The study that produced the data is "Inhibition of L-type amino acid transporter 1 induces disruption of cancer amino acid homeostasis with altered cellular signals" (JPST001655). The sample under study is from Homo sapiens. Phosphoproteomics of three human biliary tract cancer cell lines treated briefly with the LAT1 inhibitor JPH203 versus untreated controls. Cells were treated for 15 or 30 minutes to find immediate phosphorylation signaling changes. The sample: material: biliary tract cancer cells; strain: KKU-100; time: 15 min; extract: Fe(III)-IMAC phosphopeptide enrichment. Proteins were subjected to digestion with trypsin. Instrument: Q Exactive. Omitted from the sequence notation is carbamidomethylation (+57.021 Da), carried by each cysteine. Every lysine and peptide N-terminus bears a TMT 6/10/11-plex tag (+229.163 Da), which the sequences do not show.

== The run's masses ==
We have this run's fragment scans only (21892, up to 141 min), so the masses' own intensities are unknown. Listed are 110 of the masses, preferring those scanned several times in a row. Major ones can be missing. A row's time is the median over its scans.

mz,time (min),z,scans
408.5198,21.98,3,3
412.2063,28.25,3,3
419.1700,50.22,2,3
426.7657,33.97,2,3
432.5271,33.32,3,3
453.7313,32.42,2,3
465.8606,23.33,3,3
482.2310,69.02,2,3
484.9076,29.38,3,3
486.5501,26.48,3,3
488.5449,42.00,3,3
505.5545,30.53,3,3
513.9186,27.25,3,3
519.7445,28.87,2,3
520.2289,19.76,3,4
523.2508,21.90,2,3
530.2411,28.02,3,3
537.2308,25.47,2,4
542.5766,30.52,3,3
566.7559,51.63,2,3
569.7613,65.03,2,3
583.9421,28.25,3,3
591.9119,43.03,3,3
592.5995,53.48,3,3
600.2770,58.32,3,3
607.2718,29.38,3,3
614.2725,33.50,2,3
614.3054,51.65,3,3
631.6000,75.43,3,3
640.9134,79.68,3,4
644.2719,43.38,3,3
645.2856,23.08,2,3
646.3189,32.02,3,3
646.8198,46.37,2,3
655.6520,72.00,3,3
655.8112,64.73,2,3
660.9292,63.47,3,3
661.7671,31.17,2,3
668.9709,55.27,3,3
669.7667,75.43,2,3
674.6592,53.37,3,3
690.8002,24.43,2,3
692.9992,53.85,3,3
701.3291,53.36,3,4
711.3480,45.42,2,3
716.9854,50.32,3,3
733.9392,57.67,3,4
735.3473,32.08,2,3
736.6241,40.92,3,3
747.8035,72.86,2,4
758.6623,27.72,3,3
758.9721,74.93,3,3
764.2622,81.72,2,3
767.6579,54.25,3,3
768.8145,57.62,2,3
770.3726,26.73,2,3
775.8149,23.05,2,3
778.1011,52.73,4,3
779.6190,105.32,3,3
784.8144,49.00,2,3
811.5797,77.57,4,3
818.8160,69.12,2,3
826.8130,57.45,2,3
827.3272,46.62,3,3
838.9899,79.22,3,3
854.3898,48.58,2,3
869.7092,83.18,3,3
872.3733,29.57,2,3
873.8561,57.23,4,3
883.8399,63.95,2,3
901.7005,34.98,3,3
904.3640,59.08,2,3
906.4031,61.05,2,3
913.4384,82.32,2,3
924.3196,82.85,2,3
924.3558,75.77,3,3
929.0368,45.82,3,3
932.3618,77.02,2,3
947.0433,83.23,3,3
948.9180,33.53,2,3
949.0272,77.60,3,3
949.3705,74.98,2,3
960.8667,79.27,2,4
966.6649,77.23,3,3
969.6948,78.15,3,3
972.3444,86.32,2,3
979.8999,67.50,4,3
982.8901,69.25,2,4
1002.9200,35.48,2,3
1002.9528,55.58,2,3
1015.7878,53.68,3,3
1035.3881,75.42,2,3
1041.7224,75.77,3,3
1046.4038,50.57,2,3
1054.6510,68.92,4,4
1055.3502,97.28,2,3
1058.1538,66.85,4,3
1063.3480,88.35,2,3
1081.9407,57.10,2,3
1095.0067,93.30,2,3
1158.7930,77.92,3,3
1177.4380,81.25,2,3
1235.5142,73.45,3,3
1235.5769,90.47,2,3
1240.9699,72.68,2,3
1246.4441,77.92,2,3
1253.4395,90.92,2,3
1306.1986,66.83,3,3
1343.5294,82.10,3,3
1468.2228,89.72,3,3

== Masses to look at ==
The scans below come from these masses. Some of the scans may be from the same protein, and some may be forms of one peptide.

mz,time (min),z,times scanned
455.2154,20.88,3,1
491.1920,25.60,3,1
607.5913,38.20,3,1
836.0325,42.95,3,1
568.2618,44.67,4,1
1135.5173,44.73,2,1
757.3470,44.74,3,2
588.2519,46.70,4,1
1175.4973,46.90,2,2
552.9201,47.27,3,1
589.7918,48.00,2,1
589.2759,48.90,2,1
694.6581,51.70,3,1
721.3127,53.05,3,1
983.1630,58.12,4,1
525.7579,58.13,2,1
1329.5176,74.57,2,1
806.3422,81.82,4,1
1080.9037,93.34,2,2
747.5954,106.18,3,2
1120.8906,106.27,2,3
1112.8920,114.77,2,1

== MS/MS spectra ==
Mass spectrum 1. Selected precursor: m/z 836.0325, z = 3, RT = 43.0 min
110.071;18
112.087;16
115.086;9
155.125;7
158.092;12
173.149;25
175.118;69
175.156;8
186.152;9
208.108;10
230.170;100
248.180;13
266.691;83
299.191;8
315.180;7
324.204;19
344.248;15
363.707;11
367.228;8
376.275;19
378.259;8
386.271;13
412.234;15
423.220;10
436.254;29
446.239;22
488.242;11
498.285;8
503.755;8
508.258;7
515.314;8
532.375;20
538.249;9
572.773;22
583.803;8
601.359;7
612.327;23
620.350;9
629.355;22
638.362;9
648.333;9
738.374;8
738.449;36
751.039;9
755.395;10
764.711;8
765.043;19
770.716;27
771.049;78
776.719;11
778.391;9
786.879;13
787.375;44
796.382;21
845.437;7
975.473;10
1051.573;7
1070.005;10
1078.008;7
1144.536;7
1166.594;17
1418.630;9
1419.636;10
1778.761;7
Putative peptide: RENPPVEDS(ph)S(ph)DEDDKR
Confidence in the match: confident, 99%
Also possible: none found
Marked peaks:
110.071;18 (none)
112.087;16 (imm. R-NH3)
115.086;9 (none)
155.125;7 (none)
158.092;12 (y1-NH3)
173.149;25 (none)
175.118;69 (y1)
175.156;8 (none)
186.152;9 (none)
208.108;10 (none)
230.170;100 (whole tag)
248.180;13 (none)
266.691;83 (y2^2+)
299.191;8 (none)
315.180;7 (b3^2+)
324.204;19 (y3^2+)
344.248;15 (none)
363.707;11 (b4^2+)
367.228;8 (none)
376.275;19 (none)
378.259;8 (none)
386.271;13 (b1)
412.234;15 (b5^2+)
423.220;10 (int(PPVE))
436.254;29 (none)
446.239;22 (y5^2+)
488.242;11 (none)
498.285;8 (b2-NH3)
503.755;8 (y6^2+)
508.258;7 (none)
515.314;8 (b2)
532.375;20 (y2)
538.249;9 (int(PPVED))
572.773;22 (none)
583.803;8 (b8^2+)
601.359;7 (a3)
612.327;23 (b3-NH3)
620.350;9 (none)
629.355;22 (b3)
638.362;9 (none)
648.333;9 (none)
738.374;8 (none)
738.449;36 (none)
751.039;9 (none)
755.395;10 (none)
764.711;8 (none)
765.043;19 (none)
770.716;27 (none)
771.049;78 (none)
776.719;11 (none)
778.391;9 (none)
786.879;13 (none)
787.375;44 (none)
796.382;21 (none)
845.437;7 (none)
975.473;10 (none)
1051.573;7 (b7)
1070.005;10 (none)
1078.008;7 (none)
1144.536;7 (none)
1166.594;17 (b8)
1418.630;9 (none)
1419.636;10 (none)
1778.761;7 (none)

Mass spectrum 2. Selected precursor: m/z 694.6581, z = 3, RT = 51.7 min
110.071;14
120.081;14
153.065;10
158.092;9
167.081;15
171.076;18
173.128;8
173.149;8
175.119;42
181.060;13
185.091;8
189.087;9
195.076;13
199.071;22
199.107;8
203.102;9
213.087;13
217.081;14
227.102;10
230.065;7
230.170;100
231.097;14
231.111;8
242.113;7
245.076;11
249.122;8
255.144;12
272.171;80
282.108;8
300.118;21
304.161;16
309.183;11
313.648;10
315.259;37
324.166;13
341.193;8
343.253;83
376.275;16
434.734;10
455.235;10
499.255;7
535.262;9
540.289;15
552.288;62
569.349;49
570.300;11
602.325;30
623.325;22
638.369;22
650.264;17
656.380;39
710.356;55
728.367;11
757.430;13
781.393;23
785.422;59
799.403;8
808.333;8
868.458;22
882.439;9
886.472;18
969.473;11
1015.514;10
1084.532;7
Putative peptide: IPESETESTASAPNS(ph)PR
Confidence in the match: confident, 99%
Also possible: none found
Marked peaks:
110.071;14 (none)
120.081;14 (none)
153.065;10 (none)
158.092;9 (y1-NH3)
167.081;15 (none)
171.076;18 (int(ST-H2O))
173.128;8 (none)
173.149;8 (none)
175.119;42 (y1)
181.060;13 (none)
185.091;8 (none)
189.087;9 (int(ST))
195.076;13 (none)
199.071;22 (int(ES-H2O))
199.107;8 (int(PE-CO))
203.102;9 (int(ET-CO))
213.087;13 (int(ET-H2O))
217.081;14 (int(ES))
227.102;10 (int(PE))
230.065;7 (none)
230.170;100 (whole tag)
231.097;14 (int(ET))
231.111;8 (none)
242.113;7 (none)
245.076;11 (none)
249.122;8 (none)
255.144;12 (y2-NH3)
272.171;80 (y2)
282.108;8 (none)
300.118;21 (none)
304.161;16 (none)
309.183;11 (none)
313.648;10 (none)
315.259;37 (a1)
324.166;13 (none)
341.193;8 (y3-H3PO4)
343.253;83 (b1)
376.275;16 (none)
434.734;10 (none)
455.235;10 (y4-H3PO4)
499.255;7 (none)
535.262;9 (none)
540.289;15 (none)
552.288;62 (y5-H3PO4)
569.349;49 (b3)
570.300;11 (none)
602.325;30 (none)
623.325;22 (y6-H3PO4)
638.369;22 (b4-H2O)
650.264;17 (y5)
656.380;39 (b4)
710.356;55 (y7-H3PO4)
728.367;11 (none)
757.430;13 (a5)
781.393;23 (y8-H3PO4)
785.422;59 (b5)
799.403;8 (none)
808.333;8 (y7)
868.458;22 (b6-H2O)
882.439;9 (y9-H3PO4)
886.472;18 (b6)
969.473;11 (y10-H3PO4)
1015.514;10 (b7)
1084.532;7 (b8-H2O)

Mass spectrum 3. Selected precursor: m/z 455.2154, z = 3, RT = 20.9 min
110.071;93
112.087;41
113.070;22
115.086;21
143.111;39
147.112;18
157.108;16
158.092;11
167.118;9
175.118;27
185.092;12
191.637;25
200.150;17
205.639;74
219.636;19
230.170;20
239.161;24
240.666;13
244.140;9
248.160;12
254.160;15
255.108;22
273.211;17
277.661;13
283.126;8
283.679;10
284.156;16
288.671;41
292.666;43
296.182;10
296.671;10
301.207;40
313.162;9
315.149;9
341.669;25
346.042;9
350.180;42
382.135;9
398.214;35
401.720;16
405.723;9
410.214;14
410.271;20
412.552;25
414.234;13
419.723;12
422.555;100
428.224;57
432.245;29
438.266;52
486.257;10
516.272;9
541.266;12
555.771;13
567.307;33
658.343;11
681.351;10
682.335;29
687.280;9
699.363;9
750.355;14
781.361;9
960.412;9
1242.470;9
Putative peptide: AHEDRPSS(ph)R
Confidence in the match: probable, 90%
Also possible: AHEDRPS(ph)SR (unlikely, 10%)
Marked peaks (top candidate):
110.071;93 (imm. H)
112.087;41 (imm. R-NH3)
113.070;22 (none)
115.086;21 (none)
143.111;39 (none)
147.112;18 (none)
157.108;16 (y1-H2O)
158.092;11 (y1-NH3)
167.118;9 (none)
175.118;27 (y1)
185.092;12 (int(PS))
191.637;25 (none)
200.150;17 (none)
205.639;74 (none)
219.636;19 (b2^2+)
230.170;20 (whole tag)
239.161;24 (none)
240.666;13 (none)
244.140;9 (y2-H3PO4)
248.160;12 (none)
254.160;15 (int(RP))
255.108;22 (none)
273.211;17 (a1)
277.661;13 (none)
283.126;8 (none)
283.679;10 (none)
284.156;16 (b3^2+)
288.671;41 (none)
292.666;43 (y5-H3PO4^2+)
296.182;10 (none)
296.671;10 (none)
301.207;40 (b1)
313.162;9 (none)
315.149;9 (none)
341.669;25 (b4^2+)
346.042;9 (none)
350.180;42 (y6-H3PO4^2+)
382.135;9 (int(HED))
398.214;35 (none)
401.720;16 (none)
405.723;9 (none)
410.214;14 (none)
410.271;20 (a2)
412.552;25 (none)
414.234;13 (none)
419.723;12 (b5^2+)
422.555;100 (precursor-H3PO4^3+)
428.224;57 (y4-H3PO4)
432.245;29 (none)
438.266;52 (b2)
486.257;10 (none)
516.272;9 (none)
541.266;12 (none)
555.771;13 (none)
567.307;33 (b3)
658.343;11 (none)
681.351;10 (none)
682.335;29 (b4)
687.280;9 (none)
699.363;9 (none)
750.355;14 (none)
781.361;9 (none)
960.412;9 (none)
1242.470;9 (none)

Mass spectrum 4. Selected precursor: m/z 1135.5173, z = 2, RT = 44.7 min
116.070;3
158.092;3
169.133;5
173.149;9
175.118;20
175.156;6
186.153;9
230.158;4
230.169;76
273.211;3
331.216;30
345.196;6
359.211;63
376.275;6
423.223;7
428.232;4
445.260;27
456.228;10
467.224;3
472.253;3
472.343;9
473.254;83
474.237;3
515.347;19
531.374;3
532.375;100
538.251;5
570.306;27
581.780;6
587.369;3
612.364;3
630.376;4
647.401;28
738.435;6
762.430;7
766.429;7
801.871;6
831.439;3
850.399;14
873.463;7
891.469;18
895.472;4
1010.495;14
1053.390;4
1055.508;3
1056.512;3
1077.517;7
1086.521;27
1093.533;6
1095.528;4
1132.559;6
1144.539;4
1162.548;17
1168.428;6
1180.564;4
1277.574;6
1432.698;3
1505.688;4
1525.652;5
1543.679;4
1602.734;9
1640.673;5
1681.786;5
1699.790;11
Putative peptide: ENPPVEDS(ph)SDEDDKR
Confidence in the match: probable, 90%
Also possible: ENPPVEDSS(ph)DEDDKR (unlikely, 5%)
Marked peaks (top candidate):
116.070;3 (none)
158.092;3 (y1-NH3)
169.133;5 (none)
173.149;9 (none)
175.118;20 (y1)
175.156;6 (none)
186.153;9 (none)
230.158;4 (none)
230.169;76 (whole tag)
273.211;3 (none)
331.216;30 (a1)
345.196;6 (none)
359.211;63 (b1)
376.275;6 (none)
423.223;7 (int(PPVE))
428.232;4 (none)
445.260;27 (a2)
456.228;10 (b2-NH3)
467.224;3 (none)
472.253;3 (none)
472.343;9 (none)
473.254;83 (b2)
474.237;3 (none)
515.347;19 (y2-NH3)
531.374;3 (none)
532.375;100 (y2)
538.251;5 (int(PPVED))
570.306;27 (b3)
581.780;6 (y8-H3PO4^2+)
587.369;3 (none)
612.364;3 (none)
630.376;4 (y3-NH3)
647.401;28 (y3)
738.435;6 (a5)
762.430;7 (y4)
766.429;7 (b5)
801.871;6 (y12-H3PO4^2+)
831.439;3 (none)
850.399;14 (y13-H3PO4^2+)
873.463;7 (y5-H2O)
891.469;18 (y5)
895.472;4 (b6)
1010.495;14 (b7)
1053.390;4 (none)
1055.508;3 (none)
1056.512;3 (none)
1077.517;7 (none)
1086.521;27 (precursor-H3PO4^2+)
1093.533;6 (y7)
1095.528;4 (none)
1132.559;6 (none)
1144.539;4 (none)
1162.548;17 (y8-H3PO4)
1168.428;6 (none)
1180.564;4 (none)
1277.574;6 (y9-H3PO4)
1432.698;3 (none)
1505.688;4 (y11-H3PO4)
1525.652;5 (b12-H3PO4)
1543.679;4 (none)
1602.734;9 (y12-H3PO4)
1640.673;5 (b13-H3PO4)
1681.786;5 (none)
1699.790;11 (y13-H3PO4)

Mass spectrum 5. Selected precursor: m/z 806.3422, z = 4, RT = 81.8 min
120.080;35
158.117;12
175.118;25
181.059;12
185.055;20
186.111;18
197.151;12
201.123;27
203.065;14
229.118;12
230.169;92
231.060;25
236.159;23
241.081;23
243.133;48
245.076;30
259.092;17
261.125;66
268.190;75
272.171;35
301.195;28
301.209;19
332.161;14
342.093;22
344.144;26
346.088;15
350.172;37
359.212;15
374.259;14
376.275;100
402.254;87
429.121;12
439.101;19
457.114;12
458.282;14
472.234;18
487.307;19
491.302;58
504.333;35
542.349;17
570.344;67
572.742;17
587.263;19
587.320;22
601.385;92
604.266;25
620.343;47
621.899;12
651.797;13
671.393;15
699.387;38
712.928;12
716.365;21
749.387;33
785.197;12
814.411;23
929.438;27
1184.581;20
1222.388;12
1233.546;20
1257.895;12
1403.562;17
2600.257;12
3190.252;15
Putative peptide: ATPAEDDEDDDIDLFGS(ph)DNEEEDK
Confidence in the match: confident, 99%
Also possible: none found
Marked peaks:
120.080;35 (imm. F)
158.117;12 (none)
175.118;25 (none)
181.059;12 (none)
185.055;20 (none)
186.111;18 (none)
197.151;12 (none)
201.123;27 (none)
203.065;14 (none)
229.118;12 (none)
230.169;92 (whole tag)
231.060;25 (none)
236.159;23 (none)
241.081;23 (none)
243.133;48 (none)
245.076;30 (none)
259.092;17 (none)
261.125;66 (none)
268.190;75 (none)
272.171;35 (none)
301.195;28 (none)
301.209;19 (b1)
332.161;14 (none)
342.093;22 (none)
344.144;26 (int(DDI))
346.088;15 (int(DDD))
350.172;37 (none)
359.212;15 (none)
374.259;14 (a2)
376.275;100 (y1)
402.254;87 (b2)
429.121;12 (none)
439.101;19 (none)
457.114;12 (none)
458.282;14 (none)
472.234;18 (none)
487.307;19 (none)
491.302;58 (y2)
504.333;35 (none)
542.349;17 (a4)
570.344;67 (b4)
572.742;17 (none)
587.263;19 (none)
587.320;22 (none)
601.385;92 (none)
604.266;25 (none)
620.343;47 (y3)
621.899;12 (none)
651.797;13 (none)
671.393;15 (a5)
699.387;38 (b5)
712.928;12 (none)
716.365;21 (none)
749.387;33 (y4)
785.197;12 (none)
814.411;23 (b6)
929.438;27 (b7)
1184.581;20 (none)
1222.388;12 (none)
1233.546;20 (y9-H3PO4)
1257.895;12 (none)
1403.562;17 (b11)
2600.257;12 (none)
3190.252;15 (none)

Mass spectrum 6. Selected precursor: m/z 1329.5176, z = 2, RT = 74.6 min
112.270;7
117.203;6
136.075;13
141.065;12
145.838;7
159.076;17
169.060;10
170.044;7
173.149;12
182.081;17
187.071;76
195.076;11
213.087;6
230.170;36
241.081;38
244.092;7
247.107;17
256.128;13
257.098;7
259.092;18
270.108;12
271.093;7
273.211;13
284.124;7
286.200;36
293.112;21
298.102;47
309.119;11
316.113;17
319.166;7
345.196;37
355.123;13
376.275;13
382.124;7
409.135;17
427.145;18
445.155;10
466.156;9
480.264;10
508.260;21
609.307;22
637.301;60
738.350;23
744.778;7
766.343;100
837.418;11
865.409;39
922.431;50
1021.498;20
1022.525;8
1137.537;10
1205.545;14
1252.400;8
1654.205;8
Putative peptide: DYEEVGVDS(ph)VEGEGEEEGEEY
Confidence in the match: probable, 90%
Also possible: none found
Marked peaks:
112.270;7 (none)
117.203;6 (none)
136.075;13 (imm. Y)
141.065;12 (none)
145.838;7 (none)
159.076;17 (int(EG-CO))
169.060;10 (int(EG-H2O))
170.044;7 (none)
173.149;12 (none)
182.081;17 (y1)
187.071;76 (int(EG))
195.076;11 (none)
213.087;6 (none)
230.170;36 (whole tag)
241.081;38 (int(EE-H2O))
244.092;7 (int(GEG))
247.107;17 (none)
256.128;13 (none)
257.098;7 (none)
259.092;18 (int(EE))
270.108;12 (none)
271.093;7 (none)
273.211;13 (none)
284.124;7 (none)
286.200;36 (none)
293.112;21 (y2-H2O)
298.102;47 (int(EGE-H2O))
309.119;11 (none)
316.113;17 (int(EGE))
319.166;7 (none)
345.196;37 (b1)
355.123;13 (none)
376.275;13 (none)
382.124;7 (none)
409.135;17 (none)
427.145;18 (none)
445.155;10 (int(EGEE))
466.156;9 (none)
480.264;10 (a2)
508.260;21 (b2)
609.307;22 (a3)
637.301;60 (b3)
738.350;23 (a4)
744.778;7 (none)
766.343;100 (b4)
837.418;11 (a5)
865.409;39 (b5)
922.431;50 (b6)
1021.498;20 (b7)
1022.525;8 (none)
1137.537;10 (none)
1205.545;14 (b9-H3PO4)
1252.400;8 (none)
1654.205;8 (none)

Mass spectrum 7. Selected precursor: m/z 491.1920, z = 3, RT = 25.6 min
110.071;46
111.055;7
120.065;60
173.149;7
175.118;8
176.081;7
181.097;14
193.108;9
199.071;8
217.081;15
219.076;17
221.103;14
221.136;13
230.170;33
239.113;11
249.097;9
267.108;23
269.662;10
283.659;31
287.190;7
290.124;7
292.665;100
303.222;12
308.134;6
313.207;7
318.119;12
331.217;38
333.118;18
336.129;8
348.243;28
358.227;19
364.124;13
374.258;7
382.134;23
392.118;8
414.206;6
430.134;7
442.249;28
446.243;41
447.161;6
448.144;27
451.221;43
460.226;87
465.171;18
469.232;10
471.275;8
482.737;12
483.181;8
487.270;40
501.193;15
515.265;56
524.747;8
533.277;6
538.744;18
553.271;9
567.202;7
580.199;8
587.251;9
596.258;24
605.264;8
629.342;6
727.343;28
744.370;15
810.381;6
Putative peptide: not identified

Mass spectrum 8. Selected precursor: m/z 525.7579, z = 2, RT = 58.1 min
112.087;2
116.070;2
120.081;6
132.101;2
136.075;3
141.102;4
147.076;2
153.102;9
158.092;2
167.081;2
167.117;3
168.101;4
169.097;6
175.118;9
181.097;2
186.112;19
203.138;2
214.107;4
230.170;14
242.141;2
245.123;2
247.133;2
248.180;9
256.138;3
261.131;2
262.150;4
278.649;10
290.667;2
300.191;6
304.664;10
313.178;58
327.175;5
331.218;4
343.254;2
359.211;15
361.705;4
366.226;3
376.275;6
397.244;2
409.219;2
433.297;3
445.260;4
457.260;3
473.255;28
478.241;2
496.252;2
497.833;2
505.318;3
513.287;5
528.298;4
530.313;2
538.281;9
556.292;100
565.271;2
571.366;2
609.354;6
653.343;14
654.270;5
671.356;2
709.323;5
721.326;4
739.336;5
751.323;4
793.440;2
Putative peptide: QDT(ph)PALP
Confidence in the match: probable, 95%
Also possible: none found
Marked peaks:
112.087;2 (none)
116.070;2 (y1)
120.081;6 (none)
132.101;2 (none)
136.075;3 (none)
141.102;4 (none)
147.076;2 (none)
153.102;9 (none)
158.092;2 (none)
167.081;2 (none)
167.117;3 (none)
168.101;4 (none)
169.097;6 (none)
175.118;9 (none)
181.097;2 (none)
186.112;19 (none)
203.138;2 (none)
214.107;4 (none)
230.170;14 (whole tag)
242.141;2 (none)
245.123;2 (none)
247.133;2 (none)
248.180;9 (none)
256.138;3 (none)
261.131;2 (none)
262.150;4 (none)
278.649;10 (none)
290.667;2 (none)
300.191;6 (y3)
304.664;10 (none)
313.178;58 (none)
327.175;5 (none)
331.218;4 (none)
343.254;2 (none)
359.211;15 (none)
361.705;4 (none)
366.226;3 (none)
376.275;6 (none)
397.244;2 (y4)
409.219;2 (none)
433.297;3 (none)
445.260;4 (a2)
457.260;3 (none)
473.255;28 (b2)
478.241;2 (none)
496.252;2 (none)
497.833;2 (none)
505.318;3 (none)
513.287;5 (none)
528.298;4 (none)
530.313;2 (none)
538.281;9 (none)
556.292;100 (b3-H3PO4)
565.271;2 (none)
571.366;2 (none)
609.354;6 (none)
653.343;14 (b4-H3PO4)
654.270;5 (b3)
671.356;2 (none)
709.323;5 (none)
721.326;4 (none)
739.336;5 (none)
751.323;4 (b4)
793.440;2 (none)

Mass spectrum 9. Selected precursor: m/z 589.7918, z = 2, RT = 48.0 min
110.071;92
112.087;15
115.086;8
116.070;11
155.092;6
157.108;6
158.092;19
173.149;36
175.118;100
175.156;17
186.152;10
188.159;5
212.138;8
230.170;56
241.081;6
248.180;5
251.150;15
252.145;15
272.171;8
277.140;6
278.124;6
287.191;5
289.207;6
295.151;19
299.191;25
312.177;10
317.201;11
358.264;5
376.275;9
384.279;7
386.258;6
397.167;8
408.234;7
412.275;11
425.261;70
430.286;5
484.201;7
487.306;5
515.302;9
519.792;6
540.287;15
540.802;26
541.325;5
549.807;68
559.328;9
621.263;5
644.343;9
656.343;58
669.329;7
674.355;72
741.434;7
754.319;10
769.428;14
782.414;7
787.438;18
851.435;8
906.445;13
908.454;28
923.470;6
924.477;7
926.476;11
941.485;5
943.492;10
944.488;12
Putative peptide: S(ph)IEDLHR
Confidence in the match: probable, 90%
Also possible: S(ph)LEDIHR (unlikely, 10%)
Marked peaks (top candidate):
110.071;92 (imm. H)
112.087;15 (imm. R-NH3)
115.086;8 (none)
116.070;11 (none)
155.092;6 (none)
157.108;6 (y1-H2O)
158.092;19 (y1-NH3)
173.149;36 (none)
175.118;100 (y1)
175.156;17 (none)
186.152;10 (none)
188.159;5 (none)
212.138;8 (none)
230.170;56 (whole tag)
241.081;6 (none)
248.180;5 (none)
251.150;15 (int(LH))
252.145;15 (none)
272.171;8 (none)
277.140;6 (none)
278.124;6 (none)
287.191;5 (none)
289.207;6 (none)
295.151;19 (y2-NH3)
299.191;25 (none)
312.177;10 (y2)
317.201;11 (none)
358.264;5 (none)
376.275;9 (none)
384.279;7 (none)
386.258;6 (none)
397.167;8 (b1)
408.234;7 (y3-NH3)
412.275;11 (b2-H3PO4)
425.261;70 (y3)
430.286;5 (none)
484.201;7 (none)
487.306;5 (none)
515.302;9 (none)
519.792;6 (none)
540.287;15 (y4)
540.802;26 (precursor-H3PO4^2+)
541.325;5 (none)
549.807;68 (none)
559.328;9 (none)
621.263;5 (none)
644.343;9 (none)
656.343;58 (b4-H3PO4)
669.329;7 (y5)
674.355;72 (none)
741.434;7 (none)
754.319;10 (b4)
769.428;14 (b5-H3PO4)
782.414;7 (y6)
787.438;18 (none)
851.435;8 (none)
906.445;13 (none)
908.454;28 (none)
923.470;6 (none)
924.477;7 (none)
926.476;11 (none)
941.485;5 (none)
943.492;10 (none)
944.488;12 (none)

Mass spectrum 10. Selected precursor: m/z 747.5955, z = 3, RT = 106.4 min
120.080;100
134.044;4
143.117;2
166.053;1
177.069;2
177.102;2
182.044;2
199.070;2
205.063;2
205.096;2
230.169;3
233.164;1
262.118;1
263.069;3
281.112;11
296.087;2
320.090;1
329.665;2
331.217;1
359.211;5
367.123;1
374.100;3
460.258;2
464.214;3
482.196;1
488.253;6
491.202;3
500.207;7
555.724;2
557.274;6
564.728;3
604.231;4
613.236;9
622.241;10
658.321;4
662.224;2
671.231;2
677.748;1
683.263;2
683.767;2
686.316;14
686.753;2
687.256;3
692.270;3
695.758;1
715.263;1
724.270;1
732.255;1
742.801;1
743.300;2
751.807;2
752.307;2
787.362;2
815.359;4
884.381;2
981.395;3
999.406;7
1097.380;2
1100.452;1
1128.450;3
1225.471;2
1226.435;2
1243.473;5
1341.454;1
Putative peptide: EES(ph)EES(ph)DEDM(ox)GFGLFD
Confidence in the match: confident, 99%
Also possible: none found
Marked peaks:
120.080;100 (imm. F)
134.044;4 (y1)
143.117;2 (none)
166.053;1 (none)
177.069;2 (int(M(ox)G-CO))
177.102;2 (int(GF-CO))
182.044;2 (none)
199.070;2 (none)
205.063;2 (int(M(ox)G))
205.096;2 (int(GF))
230.169;3 (whole tag)
233.164;1 (none)
262.118;1 (int(GFG))
263.069;3 (int(DM(ox)))
281.112;11 (y2)
296.087;2 (none)
320.090;1 (int(DM(ox)G))
329.665;2 (none)
331.217;1 (a1)
359.211;5 (b1)
367.123;1 (none)
374.100;3 (none)
460.258;2 (a2)
464.214;3 (none)
482.196;1 (none)
488.253;6 (b2)
491.202;3 (none)
500.207;7 (none)
555.724;2 (none)
557.274;6 (b3-H3PO4)
564.728;3 (none)
604.231;4 (none)
613.236;9 (none)
622.241;10 (none)
658.321;4 (none)
662.224;2 (none)
671.231;2 (none)
677.748;1 (none)
683.263;2 (none)
683.767;2 (none)
686.316;14 (b4-H3PO4)
686.753;2 (none)
687.256;3 (none)
692.270;3 (none)
695.758;1 (none)
715.263;1 (none)
724.270;1 (none)
732.255;1 (none)
742.801;1 (none)
743.300;2 (none)
751.807;2 (none)
752.307;2 (none)
787.362;2 (none)
815.359;4 (b5-H3PO4)
884.381;2 (none)
981.395;3 (none)
999.406;7 (none)
1097.380;2 (b7-H3PO4)
1100.452;1 (none)
1128.450;3 (none)
1225.471;2 (none)
1226.435;2 (b8-H3PO4)
1243.473;5 (none)
1341.454;1 (b9-H3PO4)

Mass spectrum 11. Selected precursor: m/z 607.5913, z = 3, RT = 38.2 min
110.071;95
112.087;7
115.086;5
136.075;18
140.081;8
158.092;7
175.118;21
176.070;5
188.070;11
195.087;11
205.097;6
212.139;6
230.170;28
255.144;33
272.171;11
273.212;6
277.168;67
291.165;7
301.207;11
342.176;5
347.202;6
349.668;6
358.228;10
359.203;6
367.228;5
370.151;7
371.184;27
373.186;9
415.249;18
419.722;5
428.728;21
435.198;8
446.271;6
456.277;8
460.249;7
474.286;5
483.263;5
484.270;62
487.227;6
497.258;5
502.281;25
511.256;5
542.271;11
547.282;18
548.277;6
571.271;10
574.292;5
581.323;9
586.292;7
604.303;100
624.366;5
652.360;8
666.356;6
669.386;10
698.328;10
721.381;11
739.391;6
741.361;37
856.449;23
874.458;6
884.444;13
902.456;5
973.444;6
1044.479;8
Putative peptide: AGGS(ph)PAS(ph)YHGSTSPR
Confidence in the match: confident, 98%
Also possible: none found
Marked peaks:
110.071;95 (imm. H)
112.087;7 (imm. R-NH3)
115.086;5 (none)
136.075;18 (imm. Y)
140.081;8 (none)
158.092;7 (y1-NH3)
175.118;21 (y1)
176.070;5 (none)
188.070;11 (none)
195.087;11 (int(HG))
205.097;6 (none)
212.139;6 (none)
230.170;28 (whole tag)
255.144;33 (y2-NH3)
272.171;11 (y2)
273.212;6 (a1)
277.168;67 (none)
291.165;7 (none)
301.207;11 (b1)
342.176;5 (y3-NH3)
347.202;6 (none)
349.668;6 (none)
358.228;10 (b2)
359.203;6 (y3)
367.228;5 (none)
370.151;7 (none)
371.184;27 (y7^2+)
373.186;9 (none)
415.249;18 (b3)
419.722;5 (none)
428.728;21 (none)
435.198;8 (none)
446.271;6 (none)
456.277;8 (none)
460.249;7 (y4)
474.286;5 (none)
483.263;5 (none)
484.270;62 (b4-H3PO4)
487.227;6 (y9-H3PO4^2+)
497.258;5 (none)
502.281;25 (none)
511.256;5 (none)
542.271;11 (none)
547.282;18 (y5)
548.277;6 (none)
571.271;10 (y11-H3PO4^2+)
574.292;5 (none)
581.323;9 (b5-H3PO4)
586.292;7 (y6-H2O)
604.303;100 (y6)
624.366;5 (none)
652.360;8 (b6-H3PO4)
666.356;6 (none)
669.386;10 (none)
698.328;10 (none)
721.381;11 (none)
739.391;6 (none)
741.361;37 (y7)
856.449;23 (none)
874.458;6 (none)
884.444;13 (none)
902.456;5 (none)
973.444;6 (y9-H3PO4)
1044.479;8 (y10-H3PO4)

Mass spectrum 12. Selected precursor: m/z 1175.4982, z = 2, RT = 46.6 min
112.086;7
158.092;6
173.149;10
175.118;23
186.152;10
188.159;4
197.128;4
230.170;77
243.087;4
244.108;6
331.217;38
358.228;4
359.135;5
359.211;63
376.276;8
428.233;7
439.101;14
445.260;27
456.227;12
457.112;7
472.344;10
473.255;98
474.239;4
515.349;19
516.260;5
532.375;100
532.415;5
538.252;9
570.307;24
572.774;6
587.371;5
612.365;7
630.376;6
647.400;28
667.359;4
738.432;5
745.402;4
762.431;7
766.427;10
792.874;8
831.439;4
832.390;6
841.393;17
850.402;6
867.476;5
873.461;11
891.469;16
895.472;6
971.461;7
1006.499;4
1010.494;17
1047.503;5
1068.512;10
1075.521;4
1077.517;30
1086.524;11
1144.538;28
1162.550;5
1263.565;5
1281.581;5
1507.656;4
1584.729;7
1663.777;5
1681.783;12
Compared with scan 4, the neutral mass is about 79.96 Da heavier. Shared peaks include scan 4's b5, b6, b7, y1, y2, y3, y4 and y5.
Putative peptide: ENPPVEDS(ph)S(ph)DEDDKR
Confidence in the match: confident, 99%
Also possible: none found
Marked peaks:
112.086;7 (imm. R-NH3)
158.092;6 (y1-NH3)
173.149;10 (none)
175.118;23 (y1)
186.152;10 (none)
188.159;4 (none)
197.128;4 (int(PV))
230.170;77 (whole tag)
243.087;4 (none)
244.108;6 (none)
331.217;38 (a1)
358.228;4 (none)
359.135;5 (none)
359.211;63 (b1)
376.276;8 (none)
428.233;7 (none)
439.101;14 (none)
445.260;27 (a2)
456.227;12 (b2-NH3)
457.112;7 (none)
472.344;10 (none)
473.255;98 (b2)
474.239;4 (none)
515.349;19 (y2-NH3)
516.260;5 (none)
532.375;100 (y2)
532.415;5 (none)
538.252;9 (int(PPVED))
570.307;24 (b3)
572.774;6 (none)
587.371;5 (none)
612.365;7 (none)
630.376;6 (y3-NH3)
647.400;28 (y3)
667.359;4 (b4)
738.432;5 (a5)
745.402;4 (y4-NH3)
762.431;7 (y4)
766.427;10 (b5)
792.874;8 (none)
831.439;4 (none)
832.390;6 (none)
841.393;17 (none)
850.402;6 (none)
867.476;5 (a6)
873.461;11 (y5-H2O)
891.469;16 (y5)
895.472;6 (b6)
971.461;7 (none)
1006.499;4 (y6)
1010.494;17 (b7)
1047.503;5 (none)
1068.512;10 (none)
1075.521;4 (y7-H3PO4)
1077.517;30 (none)
1086.524;11 (none)
1144.538;28 (none)
1162.550;5 (none)
1263.565;5 (none)
1281.581;5 (none)
1507.656;4 (none)
1584.729;7 (none)
1663.777;5 (none)
1681.783;12 (none)

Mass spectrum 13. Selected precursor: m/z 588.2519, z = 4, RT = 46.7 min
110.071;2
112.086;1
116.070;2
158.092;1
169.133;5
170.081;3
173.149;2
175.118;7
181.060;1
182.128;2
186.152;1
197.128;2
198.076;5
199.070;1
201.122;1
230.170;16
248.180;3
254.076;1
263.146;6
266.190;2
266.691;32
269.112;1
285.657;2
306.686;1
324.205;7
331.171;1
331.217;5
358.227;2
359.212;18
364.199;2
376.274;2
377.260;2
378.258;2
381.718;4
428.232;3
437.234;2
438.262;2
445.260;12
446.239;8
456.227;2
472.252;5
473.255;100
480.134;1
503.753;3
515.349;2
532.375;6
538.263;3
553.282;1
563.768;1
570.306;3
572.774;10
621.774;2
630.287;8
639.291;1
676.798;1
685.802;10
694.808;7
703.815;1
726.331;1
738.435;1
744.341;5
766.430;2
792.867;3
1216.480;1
Same neutral mass as scan 12, in a different charge state and at about the same time. Shared peaks include scan 12's b1, b2, b3, b5, y1 and y2.
Putative peptide: ENPPVEDS(ph)S(ph)DEDDKR
Confidence in the match: confident, 99%
Also possible: none found
Marked peaks:
110.071;2 (none)
112.086;1 (imm. R-NH3)
116.070;2 (none)
158.092;1 (y1-NH3)
169.133;5 (int(PV-CO))
170.081;3 (none)
173.149;2 (none)
175.118;7 (y1)
181.060;1 (none)
182.128;2 (none)
186.152;1 (none)
197.128;2 (int(PV))
198.076;5 (none)
199.070;1 (none)
201.122;1 (none)
230.170;16 (whole tag)
248.180;3 (none)
254.076;1 (none)
263.146;6 (none)
266.190;2 (none)
266.691;32 (y2^2+)
269.112;1 (none)
285.657;2 (none)
306.686;1 (none)
324.205;7 (y3^2+)
331.171;1 (none)
331.217;5 (a1)
358.227;2 (none)
359.212;18 (b1)
364.199;2 (none)
376.274;2 (none)
377.260;2 (none)
378.258;2 (none)
381.718;4 (y4^2+)
428.232;3 (none)
437.234;2 (y5-H2O^2+)
438.262;2 (none)
445.260;12 (a2)
446.239;8 (y5^2+)
456.227;2 (b2-NH3)
472.252;5 (none)
473.255;100 (b2)
480.134;1 (none)
503.753;3 (y6^2+)
515.349;2 (y2-NH3)
532.375;6 (y2)
538.263;3 (y7-H3PO4^2+)
553.282;1 (b3-NH3)
563.768;1 (none)
570.306;3 (b3)
572.774;10 (none)
621.774;2 (none)
630.287;8 (none)
639.291;1 (none)
676.798;1 (none)
685.802;10 (none)
694.808;7 (none)
703.815;1 (none)
726.331;1 (none)
738.435;1 (a5)
744.341;5 (none)
766.430;2 (b5)
792.867;3 (none)
1216.480;1 (none)

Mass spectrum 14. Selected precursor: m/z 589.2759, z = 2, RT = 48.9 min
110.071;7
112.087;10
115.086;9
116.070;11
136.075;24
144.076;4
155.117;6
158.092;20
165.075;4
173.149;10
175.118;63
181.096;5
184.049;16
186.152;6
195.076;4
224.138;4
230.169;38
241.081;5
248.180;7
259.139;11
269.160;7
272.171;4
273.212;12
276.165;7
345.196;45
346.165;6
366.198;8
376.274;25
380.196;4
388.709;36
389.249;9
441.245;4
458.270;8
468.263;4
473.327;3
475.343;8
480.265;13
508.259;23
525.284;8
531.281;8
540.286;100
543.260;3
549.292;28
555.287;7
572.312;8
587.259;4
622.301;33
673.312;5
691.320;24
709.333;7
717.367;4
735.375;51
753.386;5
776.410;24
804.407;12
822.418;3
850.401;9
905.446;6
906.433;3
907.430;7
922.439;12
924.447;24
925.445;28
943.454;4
Putative peptide: DYNS(ph)LTR
Confidence in the match: confident, 99%
Also possible: none found
Marked peaks:
110.071;7 (none)
112.087;10 (imm. R-NH3)
115.086;9 (none)
116.070;11 (none)
136.075;24 (imm. Y)
144.076;4 (none)
155.117;6 (none)
158.092;20 (y1-NH3)
165.075;4 (none)
173.149;10 (none)
175.118;63 (y1)
181.096;5 (none)
184.049;16 (none)
186.152;6 (none)
195.076;4 (none)
224.138;4 (none)
230.169;38 (whole tag)
241.081;5 (none)
248.180;7 (none)
259.139;11 (y2-NH3)
269.160;7 (none)
272.171;4 (none)
273.212;12 (none)
276.165;7 (y2)
345.196;45 (b1)
346.165;6 (none)
366.198;8 (none)
376.274;25 (none)
380.196;4 (none)
388.709;36 (none)
389.249;9 (y3)
441.245;4 (none)
458.270;8 (y4-H3PO4)
468.263;4 (none)
473.327;3 (none)
475.343;8 (none)
480.265;13 (a2)
508.259;23 (b2)
525.284;8 (none)
531.281;8 (none)
540.286;100 (precursor-H3PO4^2+)
543.260;3 (none)
549.292;28 (none)
555.287;7 (none)
572.312;8 (y5-H3PO4)
587.259;4 (none)
622.301;33 (b3)
673.312;5 (none)
691.320;24 (b4-H3PO4)
709.333;7 (none)
717.367;4 (none)
735.375;51 (y6-H3PO4)
753.386;5 (none)
776.410;24 (none)
804.407;12 (b5-H3PO4)
822.418;3 (none)
850.401;9 (none)
905.446;6 (b6-H3PO4)
906.433;3 (none)
907.430;7 (none)
922.439;12 (none)
924.447;24 (none)
925.445;28 (none)
943.454;4 (none)

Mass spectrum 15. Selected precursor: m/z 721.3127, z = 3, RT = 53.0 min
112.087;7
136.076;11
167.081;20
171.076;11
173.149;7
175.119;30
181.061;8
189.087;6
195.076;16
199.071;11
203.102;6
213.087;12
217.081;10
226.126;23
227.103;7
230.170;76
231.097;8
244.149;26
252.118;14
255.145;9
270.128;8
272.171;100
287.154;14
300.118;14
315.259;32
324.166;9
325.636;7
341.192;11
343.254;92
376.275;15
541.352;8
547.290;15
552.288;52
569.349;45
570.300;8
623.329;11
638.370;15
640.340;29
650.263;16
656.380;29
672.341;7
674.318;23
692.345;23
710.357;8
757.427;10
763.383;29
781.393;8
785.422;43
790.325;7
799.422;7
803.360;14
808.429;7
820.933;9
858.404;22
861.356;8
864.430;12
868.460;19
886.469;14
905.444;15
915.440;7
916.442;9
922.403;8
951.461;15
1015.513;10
Relative to scan 2, the neutral mass is about 79.96 Da heavier. The peaks in common include scan 2's b3, b4, b5, b6, b7, y1, y2 and y5.
Putative peptide: IPESETES(ph)TASAPNS(ph)PR
Confidence in the match: possible, 50%
Also possible: IPESETEST(ph)ASAPNS(ph)PR (possible, 40%)
Marked peaks (top candidate):
112.087;7 (imm. R-NH3)
136.076;11 (none)
167.081;20 (none)
171.076;11 (none)
173.149;7 (none)
175.119;30 (y1)
181.061;8 (none)
189.087;6 (int(ES-CO))
195.076;16 (none)
199.071;11 (int(ES-H2O))
203.102;6 (int(ET-CO))
213.087;12 (int(ET-H2O))
217.081;10 (int(ES))
226.126;23 (none)
227.103;7 (int(PE))
230.170;76 (whole tag)
231.097;8 (int(ET))
244.149;26 (none)
252.118;14 (none)
255.145;9 (y2-NH3)
270.128;8 (none)
272.171;100 (y2)
287.154;14 (none)
300.118;14 (none)
315.259;32 (a1)
324.166;9 (none)
325.636;7 (y5^2+)
341.192;11 (y3-H3PO4)
343.254;92 (b1)
376.275;15 (none)
541.352;8 (a3)
547.290;15 (none)
552.288;52 (y5-H3PO4)
569.349;45 (b3)
570.300;8 (none)
623.329;11 (y6-H3PO4)
638.370;15 (b4-H2O)
640.340;29 (none)
650.263;16 (y5)
656.380;29 (b4)
672.341;7 (none)
674.318;23 (none)
692.345;23 (none)
710.357;8 (y7-H3PO4)
757.427;10 (a5)
763.383;29 (none)
781.393;8 (y8-H3PO4)
785.422;43 (b5)
790.325;7 (y7-H2O)
799.422;7 (none)
803.360;14 (none)
808.429;7 (none)
820.933;9 (none)
858.404;22 (none)
861.356;8 (y8-H2O)
864.430;12 (none)
868.460;19 (b6-H2O)
886.469;14 (b6)
905.444;15 (none)
915.440;7 (none)
916.442;9 (none)
922.403;8 (none)
951.461;15 (none)
1015.513;10 (b7)

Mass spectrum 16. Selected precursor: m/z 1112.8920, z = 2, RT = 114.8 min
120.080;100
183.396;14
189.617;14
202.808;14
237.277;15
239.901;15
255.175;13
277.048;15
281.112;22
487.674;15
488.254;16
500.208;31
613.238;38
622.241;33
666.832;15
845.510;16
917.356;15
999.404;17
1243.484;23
Putative peptide: EES(ph)EES(ph)DEDMGFGLFD
Confidence in the match: possible, 60%
Also possible: none found
Marked peaks:
120.080;100 (imm. F)
183.396;14 (none)
189.617;14 (none)
202.808;14 (none)
237.277;15 (none)
239.901;15 (none)
255.175;13 (none)
277.048;15 (none)
281.112;22 (y2)
487.674;15 (none)
488.254;16 (b2)
500.208;31 (none)
613.238;38 (none)
622.241;33 (none)
666.832;15 (none)
845.510;16 (none)
917.356;15 (none)
999.404;17 (none)
1243.484;23 (none)

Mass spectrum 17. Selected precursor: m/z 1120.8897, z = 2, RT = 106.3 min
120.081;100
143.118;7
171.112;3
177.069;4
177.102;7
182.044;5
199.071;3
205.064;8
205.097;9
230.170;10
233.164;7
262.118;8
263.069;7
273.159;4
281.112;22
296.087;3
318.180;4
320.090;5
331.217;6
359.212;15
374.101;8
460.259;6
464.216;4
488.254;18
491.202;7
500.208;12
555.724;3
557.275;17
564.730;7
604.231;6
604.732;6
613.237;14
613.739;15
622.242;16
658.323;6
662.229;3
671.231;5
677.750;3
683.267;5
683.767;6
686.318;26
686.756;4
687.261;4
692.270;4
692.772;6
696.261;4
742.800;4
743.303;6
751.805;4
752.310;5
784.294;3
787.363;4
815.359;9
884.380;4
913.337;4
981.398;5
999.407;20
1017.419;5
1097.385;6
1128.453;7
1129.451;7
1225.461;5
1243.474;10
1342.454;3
Same neutral mass as scan 10, in a different charge state and at about the same time. Shared peaks include scan 10's b1, b2 and y2.
Putative peptide: EES(ph)EES(ph)DEDM(ox)GFGLFD
Confidence in the match: probable, 90%
Also possible: none found
Marked peaks:
120.081;100 (imm. F)
143.118;7 (int(GL-CO))
171.112;3 (int(GL))
177.069;4 (int(M(ox)G-CO))
177.102;7 (int(GF-CO))
182.044;5 (none)
199.071;3 (none)
205.064;8 (int(M(ox)G))
205.097;9 (int(GF))
230.170;10 (whole tag)
233.164;7 (none)
262.118;8 (int(GFG))
263.069;7 (int(DM(ox)))
273.159;4 (none)
281.112;22 (y2)
296.087;3 (none)
318.180;4 (int(FGL))
320.090;5 (int(DM(ox)G))
331.217;6 (a1)
359.212;15 (b1)
374.101;8 (none)
460.259;6 (a2)
464.216;4 (none)
488.254;18 (b2)
491.202;7 (none)
500.208;12 (none)
555.724;3 (none)
557.275;17 (b3-H3PO4)
564.730;7 (none)
604.231;6 (none)
604.732;6 (none)
613.237;14 (none)
613.739;15 (none)
622.242;16 (none)
658.323;6 (none)
662.229;3 (none)
671.231;5 (none)
677.750;3 (none)
683.267;5 (none)
683.767;6 (none)
686.318;26 (b4-H3PO4)
686.756;4 (none)
687.261;4 (none)
692.270;4 (none)
692.772;6 (none)
696.261;4 (none)
742.800;4 (none)
743.303;6 (none)
751.805;4 (none)
752.310;5 (none)
784.294;3 (b4)
787.363;4 (none)
815.359;9 (b5-H3PO4)
884.380;4 (none)
913.337;4 (b5)
981.398;5 (none)
999.407;20 (none)
1017.419;5 (none)
1097.385;6 (b7-H3PO4)
1128.453;7 (none)
1129.451;7 (none)
1225.461;5 (none)
1243.474;10 (none)
1342.454;3 (none)

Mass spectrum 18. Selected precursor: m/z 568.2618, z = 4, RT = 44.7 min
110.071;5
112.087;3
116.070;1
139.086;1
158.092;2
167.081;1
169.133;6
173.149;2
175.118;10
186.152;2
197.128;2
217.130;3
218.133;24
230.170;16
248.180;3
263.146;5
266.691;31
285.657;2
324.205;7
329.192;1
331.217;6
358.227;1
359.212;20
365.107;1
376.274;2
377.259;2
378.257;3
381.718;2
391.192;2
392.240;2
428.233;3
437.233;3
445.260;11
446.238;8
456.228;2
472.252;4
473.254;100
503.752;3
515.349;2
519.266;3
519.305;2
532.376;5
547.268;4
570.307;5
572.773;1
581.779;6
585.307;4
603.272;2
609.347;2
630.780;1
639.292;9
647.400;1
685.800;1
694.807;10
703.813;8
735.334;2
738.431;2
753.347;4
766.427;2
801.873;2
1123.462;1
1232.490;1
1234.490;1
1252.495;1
The same neutral mass as scan 4, in a different charge state and at about the same time. Shared peaks include that scan's b1, b2, b3, b5, y1, y2 and y3.
Putative peptide: ENPPVEDS(ph)SDEDDKR
Confidence in the match: probable, 90%
Also possible: ENPPVEDSS(ph)DEDDKR (unlikely, 5%)
Marked peaks (top candidate):
110.071;5 (none)
112.087;3 (imm. R-NH3)
116.070;1 (none)
139.086;1 (none)
158.092;2 (y1-NH3)
167.081;1 (none)
169.133;6 (int(PV-CO))
173.149;2 (none)
175.118;10 (y1)
186.152;2 (none)
197.128;2 (int(PV))
217.130;3 (none)
218.133;24 (none)
230.170;16 (whole tag)
248.180;3 (none)
263.146;5 (none)
266.691;31 (y2^2+)
285.657;2 (none)
324.205;7 (y3^2+)
329.192;1 (none)
331.217;6 (a1)
358.227;1 (none)
359.212;20 (b1)
365.107;1 (none)
376.274;2 (none)
377.259;2 (none)
378.257;3 (none)
381.718;2 (y4^2+)
391.192;2 (none)
392.240;2 (none)
428.233;3 (none)
437.233;3 (y5-H2O^2+)
445.260;11 (a2)
446.238;8 (y5^2+)
456.228;2 (b2-NH3)
472.252;4 (none)
473.254;100 (b2)
503.752;3 (y6^2+)
515.349;2 (y2-NH3)
519.266;3 (none)
519.305;2 (none)
532.376;5 (y2)
547.268;4 (y7^2+)
570.307;5 (b3)
572.773;1 (none)
581.779;6 (y8-H3PO4^2+)
585.307;4 (none)
603.272;2 (none)
609.347;2 (none)
630.780;1 (none)
639.292;9 (y9-H3PO4^2+)
647.400;1 (y3)
685.800;1 (none)
694.807;10 (none)
703.813;8 (y10-H3PO4^2+)
735.334;2 (none)
738.431;2 (a5)
753.347;4 (y11-H3PO4^2+)
766.427;2 (b5)
801.873;2 (y12-H3PO4^2+)
1123.462;1 (none)
1232.490;1 (none)
1234.490;1 (none)
1252.495;1 (none)

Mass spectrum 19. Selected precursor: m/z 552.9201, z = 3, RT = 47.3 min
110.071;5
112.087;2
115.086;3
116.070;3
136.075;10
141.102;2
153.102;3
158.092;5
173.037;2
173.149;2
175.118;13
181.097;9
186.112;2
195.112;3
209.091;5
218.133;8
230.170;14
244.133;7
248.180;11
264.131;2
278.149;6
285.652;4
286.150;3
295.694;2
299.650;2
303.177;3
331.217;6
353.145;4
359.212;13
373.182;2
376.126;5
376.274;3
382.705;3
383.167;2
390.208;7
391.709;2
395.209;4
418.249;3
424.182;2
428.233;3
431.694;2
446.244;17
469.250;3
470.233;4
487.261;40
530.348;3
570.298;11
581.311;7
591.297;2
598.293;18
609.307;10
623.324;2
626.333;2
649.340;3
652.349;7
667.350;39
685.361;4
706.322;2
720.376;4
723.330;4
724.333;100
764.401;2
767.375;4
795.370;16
Putative peptide: ESYDAPPT(ph)PSGAR
Confidence in the match: confident, 99%
Also possible: none found
Marked peaks:
110.071;5 (none)
112.087;2 (imm. R-NH3)
115.086;3 (none)
116.070;3 (none)
136.075;10 (imm. Y)
141.102;2 (none)
153.102;3 (none)
158.092;5 (y1-NH3)
173.037;2 (none)
173.149;2 (none)
175.118;13 (y1)
181.097;9 (none)
186.112;2 (none)
195.112;3 (int(PP))
209.091;5 (none)
218.133;8 (none)
230.170;14 (whole tag)
244.133;7 (y5^2+)
248.180;11 (none)
264.131;2 (none)
278.149;6 (none)
285.652;4 (y6-H3PO4^2+)
286.150;3 (y3-NH3)
295.694;2 (none)
299.650;2 (none)
303.177;3 (y3)
331.217;6 (a1)
353.145;4 (none)
359.212;13 (b1)
373.182;2 (y4-NH3)
376.126;5 (int(PPT(ph)))
376.274;3 (none)
382.705;3 (y8-H3PO4^2+)
383.167;2 (y7^2+)
390.208;7 (y4)
391.709;2 (none)
395.209;4 (none)
418.249;3 (a2)
424.182;2 (none)
428.233;3 (b2-H2O)
431.694;2 (y8^2+)
446.244;17 (b2)
469.250;3 (y5-H2O)
470.233;4 (y5-NH3)
487.261;40 (y5)
530.348;3 (none)
570.298;11 (y6-H3PO4)
581.311;7 (a3)
591.297;2 (b3-H2O)
598.293;18 (none)
609.307;10 (b3)
623.324;2 (none)
626.333;2 (none)
649.340;3 (none)
652.349;7 (none)
667.350;39 (y7-H3PO4)
685.361;4 (none)
706.322;2 (b4-H2O)
720.376;4 (none)
723.330;4 (none)
724.333;100 (b4)
764.401;2 (y8-H3PO4)
767.375;4 (a5)
795.370;16 (b5)

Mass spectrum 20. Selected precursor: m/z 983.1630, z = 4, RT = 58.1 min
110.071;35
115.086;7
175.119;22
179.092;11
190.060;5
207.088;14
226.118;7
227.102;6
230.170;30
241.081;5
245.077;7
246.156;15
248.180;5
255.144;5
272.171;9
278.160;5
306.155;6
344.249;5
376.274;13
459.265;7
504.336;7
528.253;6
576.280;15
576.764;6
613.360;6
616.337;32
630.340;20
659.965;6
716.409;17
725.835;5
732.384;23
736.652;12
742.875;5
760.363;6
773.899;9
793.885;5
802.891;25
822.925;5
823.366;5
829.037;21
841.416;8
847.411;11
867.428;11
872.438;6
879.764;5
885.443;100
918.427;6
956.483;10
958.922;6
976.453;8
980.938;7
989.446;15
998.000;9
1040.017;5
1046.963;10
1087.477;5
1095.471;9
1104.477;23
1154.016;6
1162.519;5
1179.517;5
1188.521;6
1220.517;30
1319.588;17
Putative peptide: REDKEDEEDEEDDDVS(ph)HVDEEDCLGVQR
Confidence in the match: probable, 90%
Also possible: none found
Marked peaks:
110.071;35 (imm. H)
115.086;7 (none)
175.119;22 (y1)
179.092;11 (none)
190.060;5 (none)
207.088;14 (none)
226.118;7 (none)
227.102;6 (none)
230.170;30 (whole tag)
241.081;5 (none)
245.077;7 (int(ED))
246.156;15 (none)
248.180;5 (none)
255.144;5 (none)
272.171;9 (none)
278.160;5 (none)
306.155;6 (none)
344.249;5 (none)
376.274;13 (none)
459.265;7 (y4)
504.336;7 (none)
528.253;6 (none)
576.280;15 (none)
576.764;6 (none)
613.360;6 (none)
616.337;32 (b6^2+)
630.340;20 (b3)
659.965;6 (b12^3+)
716.409;17 (none)
725.835;5 (none)
732.384;23 (y6)
736.652;12 (b14^3+)
742.875;5 (none)
760.363;6 (none)
773.899;9 (none)
793.885;5 (b9-H2O^2+)
802.891;25 (b9^2+)
822.925;5 (none)
823.366;5 (none)
829.037;21 (none)
841.416;8 (none)
847.411;11 (y7)
867.428;11 (none)
872.438;6 (none)
879.764;5 (none)
885.443;100 (none)
918.427;6 (none)
956.483;10 (none)
958.922;6 (none)
976.453;8 (y8)
980.938;7 (b12-NH3^2+)
989.446;15 (b12^2+)
998.000;9 (none)
1040.017;5 (none)
1046.963;10 (b13^2+)
1087.477;5 (y9-H2O)
1095.471;9 (b14-H2O^2+)
1104.477;23 (b14^2+)
1154.016;6 (b15^2+)
1162.519;5 (none)
1179.517;5 (none)
1188.521;6 (b16-H3PO4^2+)
1220.517;30 (y10)
1319.588;17 (y11)

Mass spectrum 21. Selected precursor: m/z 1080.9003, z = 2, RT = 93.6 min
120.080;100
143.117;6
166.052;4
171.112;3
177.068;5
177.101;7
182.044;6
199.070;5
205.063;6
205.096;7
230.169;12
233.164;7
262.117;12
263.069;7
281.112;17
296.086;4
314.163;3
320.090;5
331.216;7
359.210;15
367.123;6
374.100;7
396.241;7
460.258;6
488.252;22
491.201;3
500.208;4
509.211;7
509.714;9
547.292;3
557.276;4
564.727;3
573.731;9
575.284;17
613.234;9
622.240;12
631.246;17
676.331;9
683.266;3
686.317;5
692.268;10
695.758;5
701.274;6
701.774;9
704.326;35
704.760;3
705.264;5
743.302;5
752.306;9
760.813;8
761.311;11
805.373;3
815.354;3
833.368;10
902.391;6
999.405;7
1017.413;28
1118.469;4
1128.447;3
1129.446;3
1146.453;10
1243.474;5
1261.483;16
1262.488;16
Relative to scan 10, the neutral mass is about 79.98 Da lighter. The peaks in common include scan 10's b1, b2 and y2.
Putative peptide: EESEES(ph)DEDM(ox)GFGLFD
Confidence in the match: probable, 90%
Also possible: none found
Marked peaks:
120.080;100 (imm. F)
143.117;6 (int(GL-CO))
166.052;4 (none)
171.112;3 (int(GL))
177.068;5 (int(M(ox)G-CO))
177.101;7 (int(GF-CO))
182.044;6 (none)
199.070;5 (none)
205.063;6 (int(M(ox)G))
205.096;7 (int(GF))
230.169;12 (whole tag)
233.164;7 (none)
262.117;12 (int(GFG))
263.069;7 (int(DM(ox)))
281.112;17 (y2)
296.086;4 (none)
314.163;3 (none)
320.090;5 (int(DM(ox)G))
331.216;7 (a1)
359.210;15 (b1)
367.123;6 (none)
374.100;7 (none)
396.241;7 (none)
460.258;6 (a2)
488.252;22 (b2)
491.201;3 (none)
500.208;4 (none)
509.211;7 (none)
509.714;9 (none)
547.292;3 (a3)
557.276;4 (b3-H2O)
564.727;3 (none)
573.731;9 (none)
575.284;17 (b3)
613.234;9 (none)
622.240;12 (none)
631.246;17 (none)
676.331;9 (a4)
683.266;3 (none)
686.317;5 (b4-H2O)
692.268;10 (none)
695.758;5 (none)
701.274;6 (none)
701.774;9 (none)
704.326;35 (b4)
704.760;3 (none)
705.264;5 (none)
743.302;5 (none)
752.306;9 (none)
760.813;8 (none)
761.311;11 (none)
805.373;3 (a5)
815.354;3 (b5-H2O)
833.368;10 (b5)
902.391;6 (b6-H3PO4)
999.405;7 (none)
1017.413;28 (b7-H3PO4)
1118.469;4 (none)
1128.447;3 (none)
1129.446;3 (none)
1146.453;10 (b8-H3PO4)
1243.474;5 (none)
1261.483;16 (b9-H3PO4)
1262.488;16 (b9-H3PO4 13C)

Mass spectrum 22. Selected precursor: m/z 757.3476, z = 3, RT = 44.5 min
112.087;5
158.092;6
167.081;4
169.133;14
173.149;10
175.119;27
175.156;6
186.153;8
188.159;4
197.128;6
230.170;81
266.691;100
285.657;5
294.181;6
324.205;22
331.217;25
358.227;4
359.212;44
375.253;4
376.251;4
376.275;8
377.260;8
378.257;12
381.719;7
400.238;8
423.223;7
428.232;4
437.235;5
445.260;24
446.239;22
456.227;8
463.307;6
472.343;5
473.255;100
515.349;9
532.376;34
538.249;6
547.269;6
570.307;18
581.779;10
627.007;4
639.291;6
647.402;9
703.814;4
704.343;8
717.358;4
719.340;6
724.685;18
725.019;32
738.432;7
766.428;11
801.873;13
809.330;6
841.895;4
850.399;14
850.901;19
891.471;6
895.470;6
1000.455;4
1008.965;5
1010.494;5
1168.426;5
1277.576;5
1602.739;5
Same neutral mass as scan 4, at another charge and at about the same time. Recurring here: that scan's b3, b5, b6, b7, y1, y2, y3 and y5.
Putative peptide: ENPPVEDS(ph)SDEDDKR
Confidence in the match: probable, 90%
Also possible: ENPPVEDSS(ph)DEDDKR (unlikely, 5%)
Marked peaks (top candidate):
112.087;5 (imm. R-NH3)
158.092;6 (y1-NH3)
167.081;4 (none)
169.133;14 (int(PV-CO))
173.149;10 (none)
175.119;27 (y1)
175.156;6 (none)
186.153;8 (none)
188.159;4 (none)
197.128;6 (int(PV))
230.170;81 (whole tag)
266.691;100 (y2^2+)
285.657;5 (none)
294.181;6 (int(PPV))
324.205;22 (y3^2+)
331.217;25 (a1)
358.227;4 (none)
359.212;44 (b1)
375.253;4 (none)
376.251;4 (none)
376.275;8 (none)
377.260;8 (none)
378.257;12 (none)
381.719;7 (y4^2+)
400.238;8 (none)
423.223;7 (int(PPVE))
428.232;4 (none)
437.235;5 (y5-H2O^2+)
445.260;24 (a2)
446.239;22 (y5^2+)
456.227;8 (b2-NH3)
463.307;6 (none)
472.343;5 (none)
473.255;100 (b2)
515.349;9 (y2-NH3)
532.376;34 (y2)
538.249;6 (int(PPVED))
547.269;6 (y7^2+)
570.307;18 (b3)
581.779;10 (y8-H3PO4^2+)
627.007;4 (none)
639.291;6 (y9-H3PO4^2+)
647.402;9 (y3)
703.814;4 (y10-H3PO4^2+)
704.343;8 (none)
717.358;4 (int(EDDK))
719.340;6 (none)
724.685;18 (precursor-H3PO4^3+)
725.019;32 (precursor-H3PO4^3+ 13C)
738.432;7 (a5)
766.428;11 (b5)
801.873;13 (y12-H3PO4^2+)
809.330;6 (none)
841.895;4 (none)
850.399;14 (y13-H3PO4^2+)
850.901;19 (y13-H3PO4^2+ 13C)
891.471;6 (y5)
895.470;6 (b6)
1000.455;4 (none)
1008.965;5 (none)
1010.494;5 (b7)
1168.426;5 (none)
1277.576;5 (y9-H3PO4)
1602.739;5 (y12-H3PO4)

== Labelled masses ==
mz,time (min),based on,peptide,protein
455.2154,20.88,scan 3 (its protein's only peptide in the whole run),AHEDRPSS(ph)R (site uncertain),KIRREL1 (rests on one peptide)
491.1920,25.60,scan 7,unassigned,-
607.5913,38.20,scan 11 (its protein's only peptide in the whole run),AGGS(ph)PAS(ph)YHGSTSPR,EPN2 (or a close relative) (rests on one peptide)
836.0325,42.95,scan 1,RENPPVEDS(ph)S(ph)DEDDKR,STT3B
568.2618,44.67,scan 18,ENPPVEDS(ph)SDEDDKR (site uncertain),STT3B
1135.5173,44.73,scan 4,ENPPVEDS(ph)SDEDDKR (site uncertain),STT3B
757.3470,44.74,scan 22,ENPPVEDS(ph)SDEDDKR (site uncertain),STT3B
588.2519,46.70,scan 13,ENPPVEDS(ph)S(ph)DEDDKR,STT3B
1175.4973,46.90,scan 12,ENPPVEDS(ph)S(ph)DEDDKR,STT3B
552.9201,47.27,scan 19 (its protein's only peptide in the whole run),ESYDAPPT(ph)PSGAR,WRNIP1 (rests on one peptide)
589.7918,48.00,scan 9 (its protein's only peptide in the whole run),S(ph)IEDLHR,FMNL2 (or a close relative) (rests on one peptide)
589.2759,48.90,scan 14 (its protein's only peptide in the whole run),DYNS(ph)LTR,ITGB4 (rests on one peptide)
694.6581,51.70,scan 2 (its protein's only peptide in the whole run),IPESETESTASAPNS(ph)PR,SOS1 (rests on one peptide)
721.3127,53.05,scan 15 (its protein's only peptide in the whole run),IPESETES(ph)TASAPNS(ph)PR (site uncertain),SOS1 (rests on one peptide)
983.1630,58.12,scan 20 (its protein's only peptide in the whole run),REDKEDEEDEEDDDVS(ph)HVDEEDCLGVQR,PEX14 (rests on one peptide)
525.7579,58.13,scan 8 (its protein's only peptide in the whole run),QDT(ph)PALP,EPS15L1 (rests on one peptide)
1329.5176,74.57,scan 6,DYEEVGVDS(ph)VEGEGEEEGEEY,TUBA1A (or a close relative)
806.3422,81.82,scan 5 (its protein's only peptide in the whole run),ATPAEDDEDDDIDLFGS(ph)DNEEEDK,EEF1D (rests on one peptide)
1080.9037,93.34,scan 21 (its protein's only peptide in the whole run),EESEES(ph)DEDM(ox)GFGLFD,RPLP0P6 (or a close relative) (rests on one peptide)
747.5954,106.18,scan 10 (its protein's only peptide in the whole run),EES(ph)EES(ph)DEDM(ox)GFGLFD,RPLP0P6 (or a close relative) (rests on one peptide)
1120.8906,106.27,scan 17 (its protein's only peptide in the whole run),EES(ph)EES(ph)DEDM(ox)GFGLFD,RPLP0P6 (or a close relative) (rests on one peptide)
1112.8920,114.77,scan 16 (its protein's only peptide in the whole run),EES(ph)EES(ph)DEDMGFGLFD (uncertain),"RPLP0P6 (or a close relative), if the peptide is right (rests on one peptide)"

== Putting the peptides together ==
- Scans 1, 4, 12, 13, 18 and 22: 2 peptides of Dolichyl-diphosphooligosaccharide--protein glycosyltransferase subunit STT3B (STT3B, Q8TCJ2). These scans cover residues 490-505 of its 826 residues.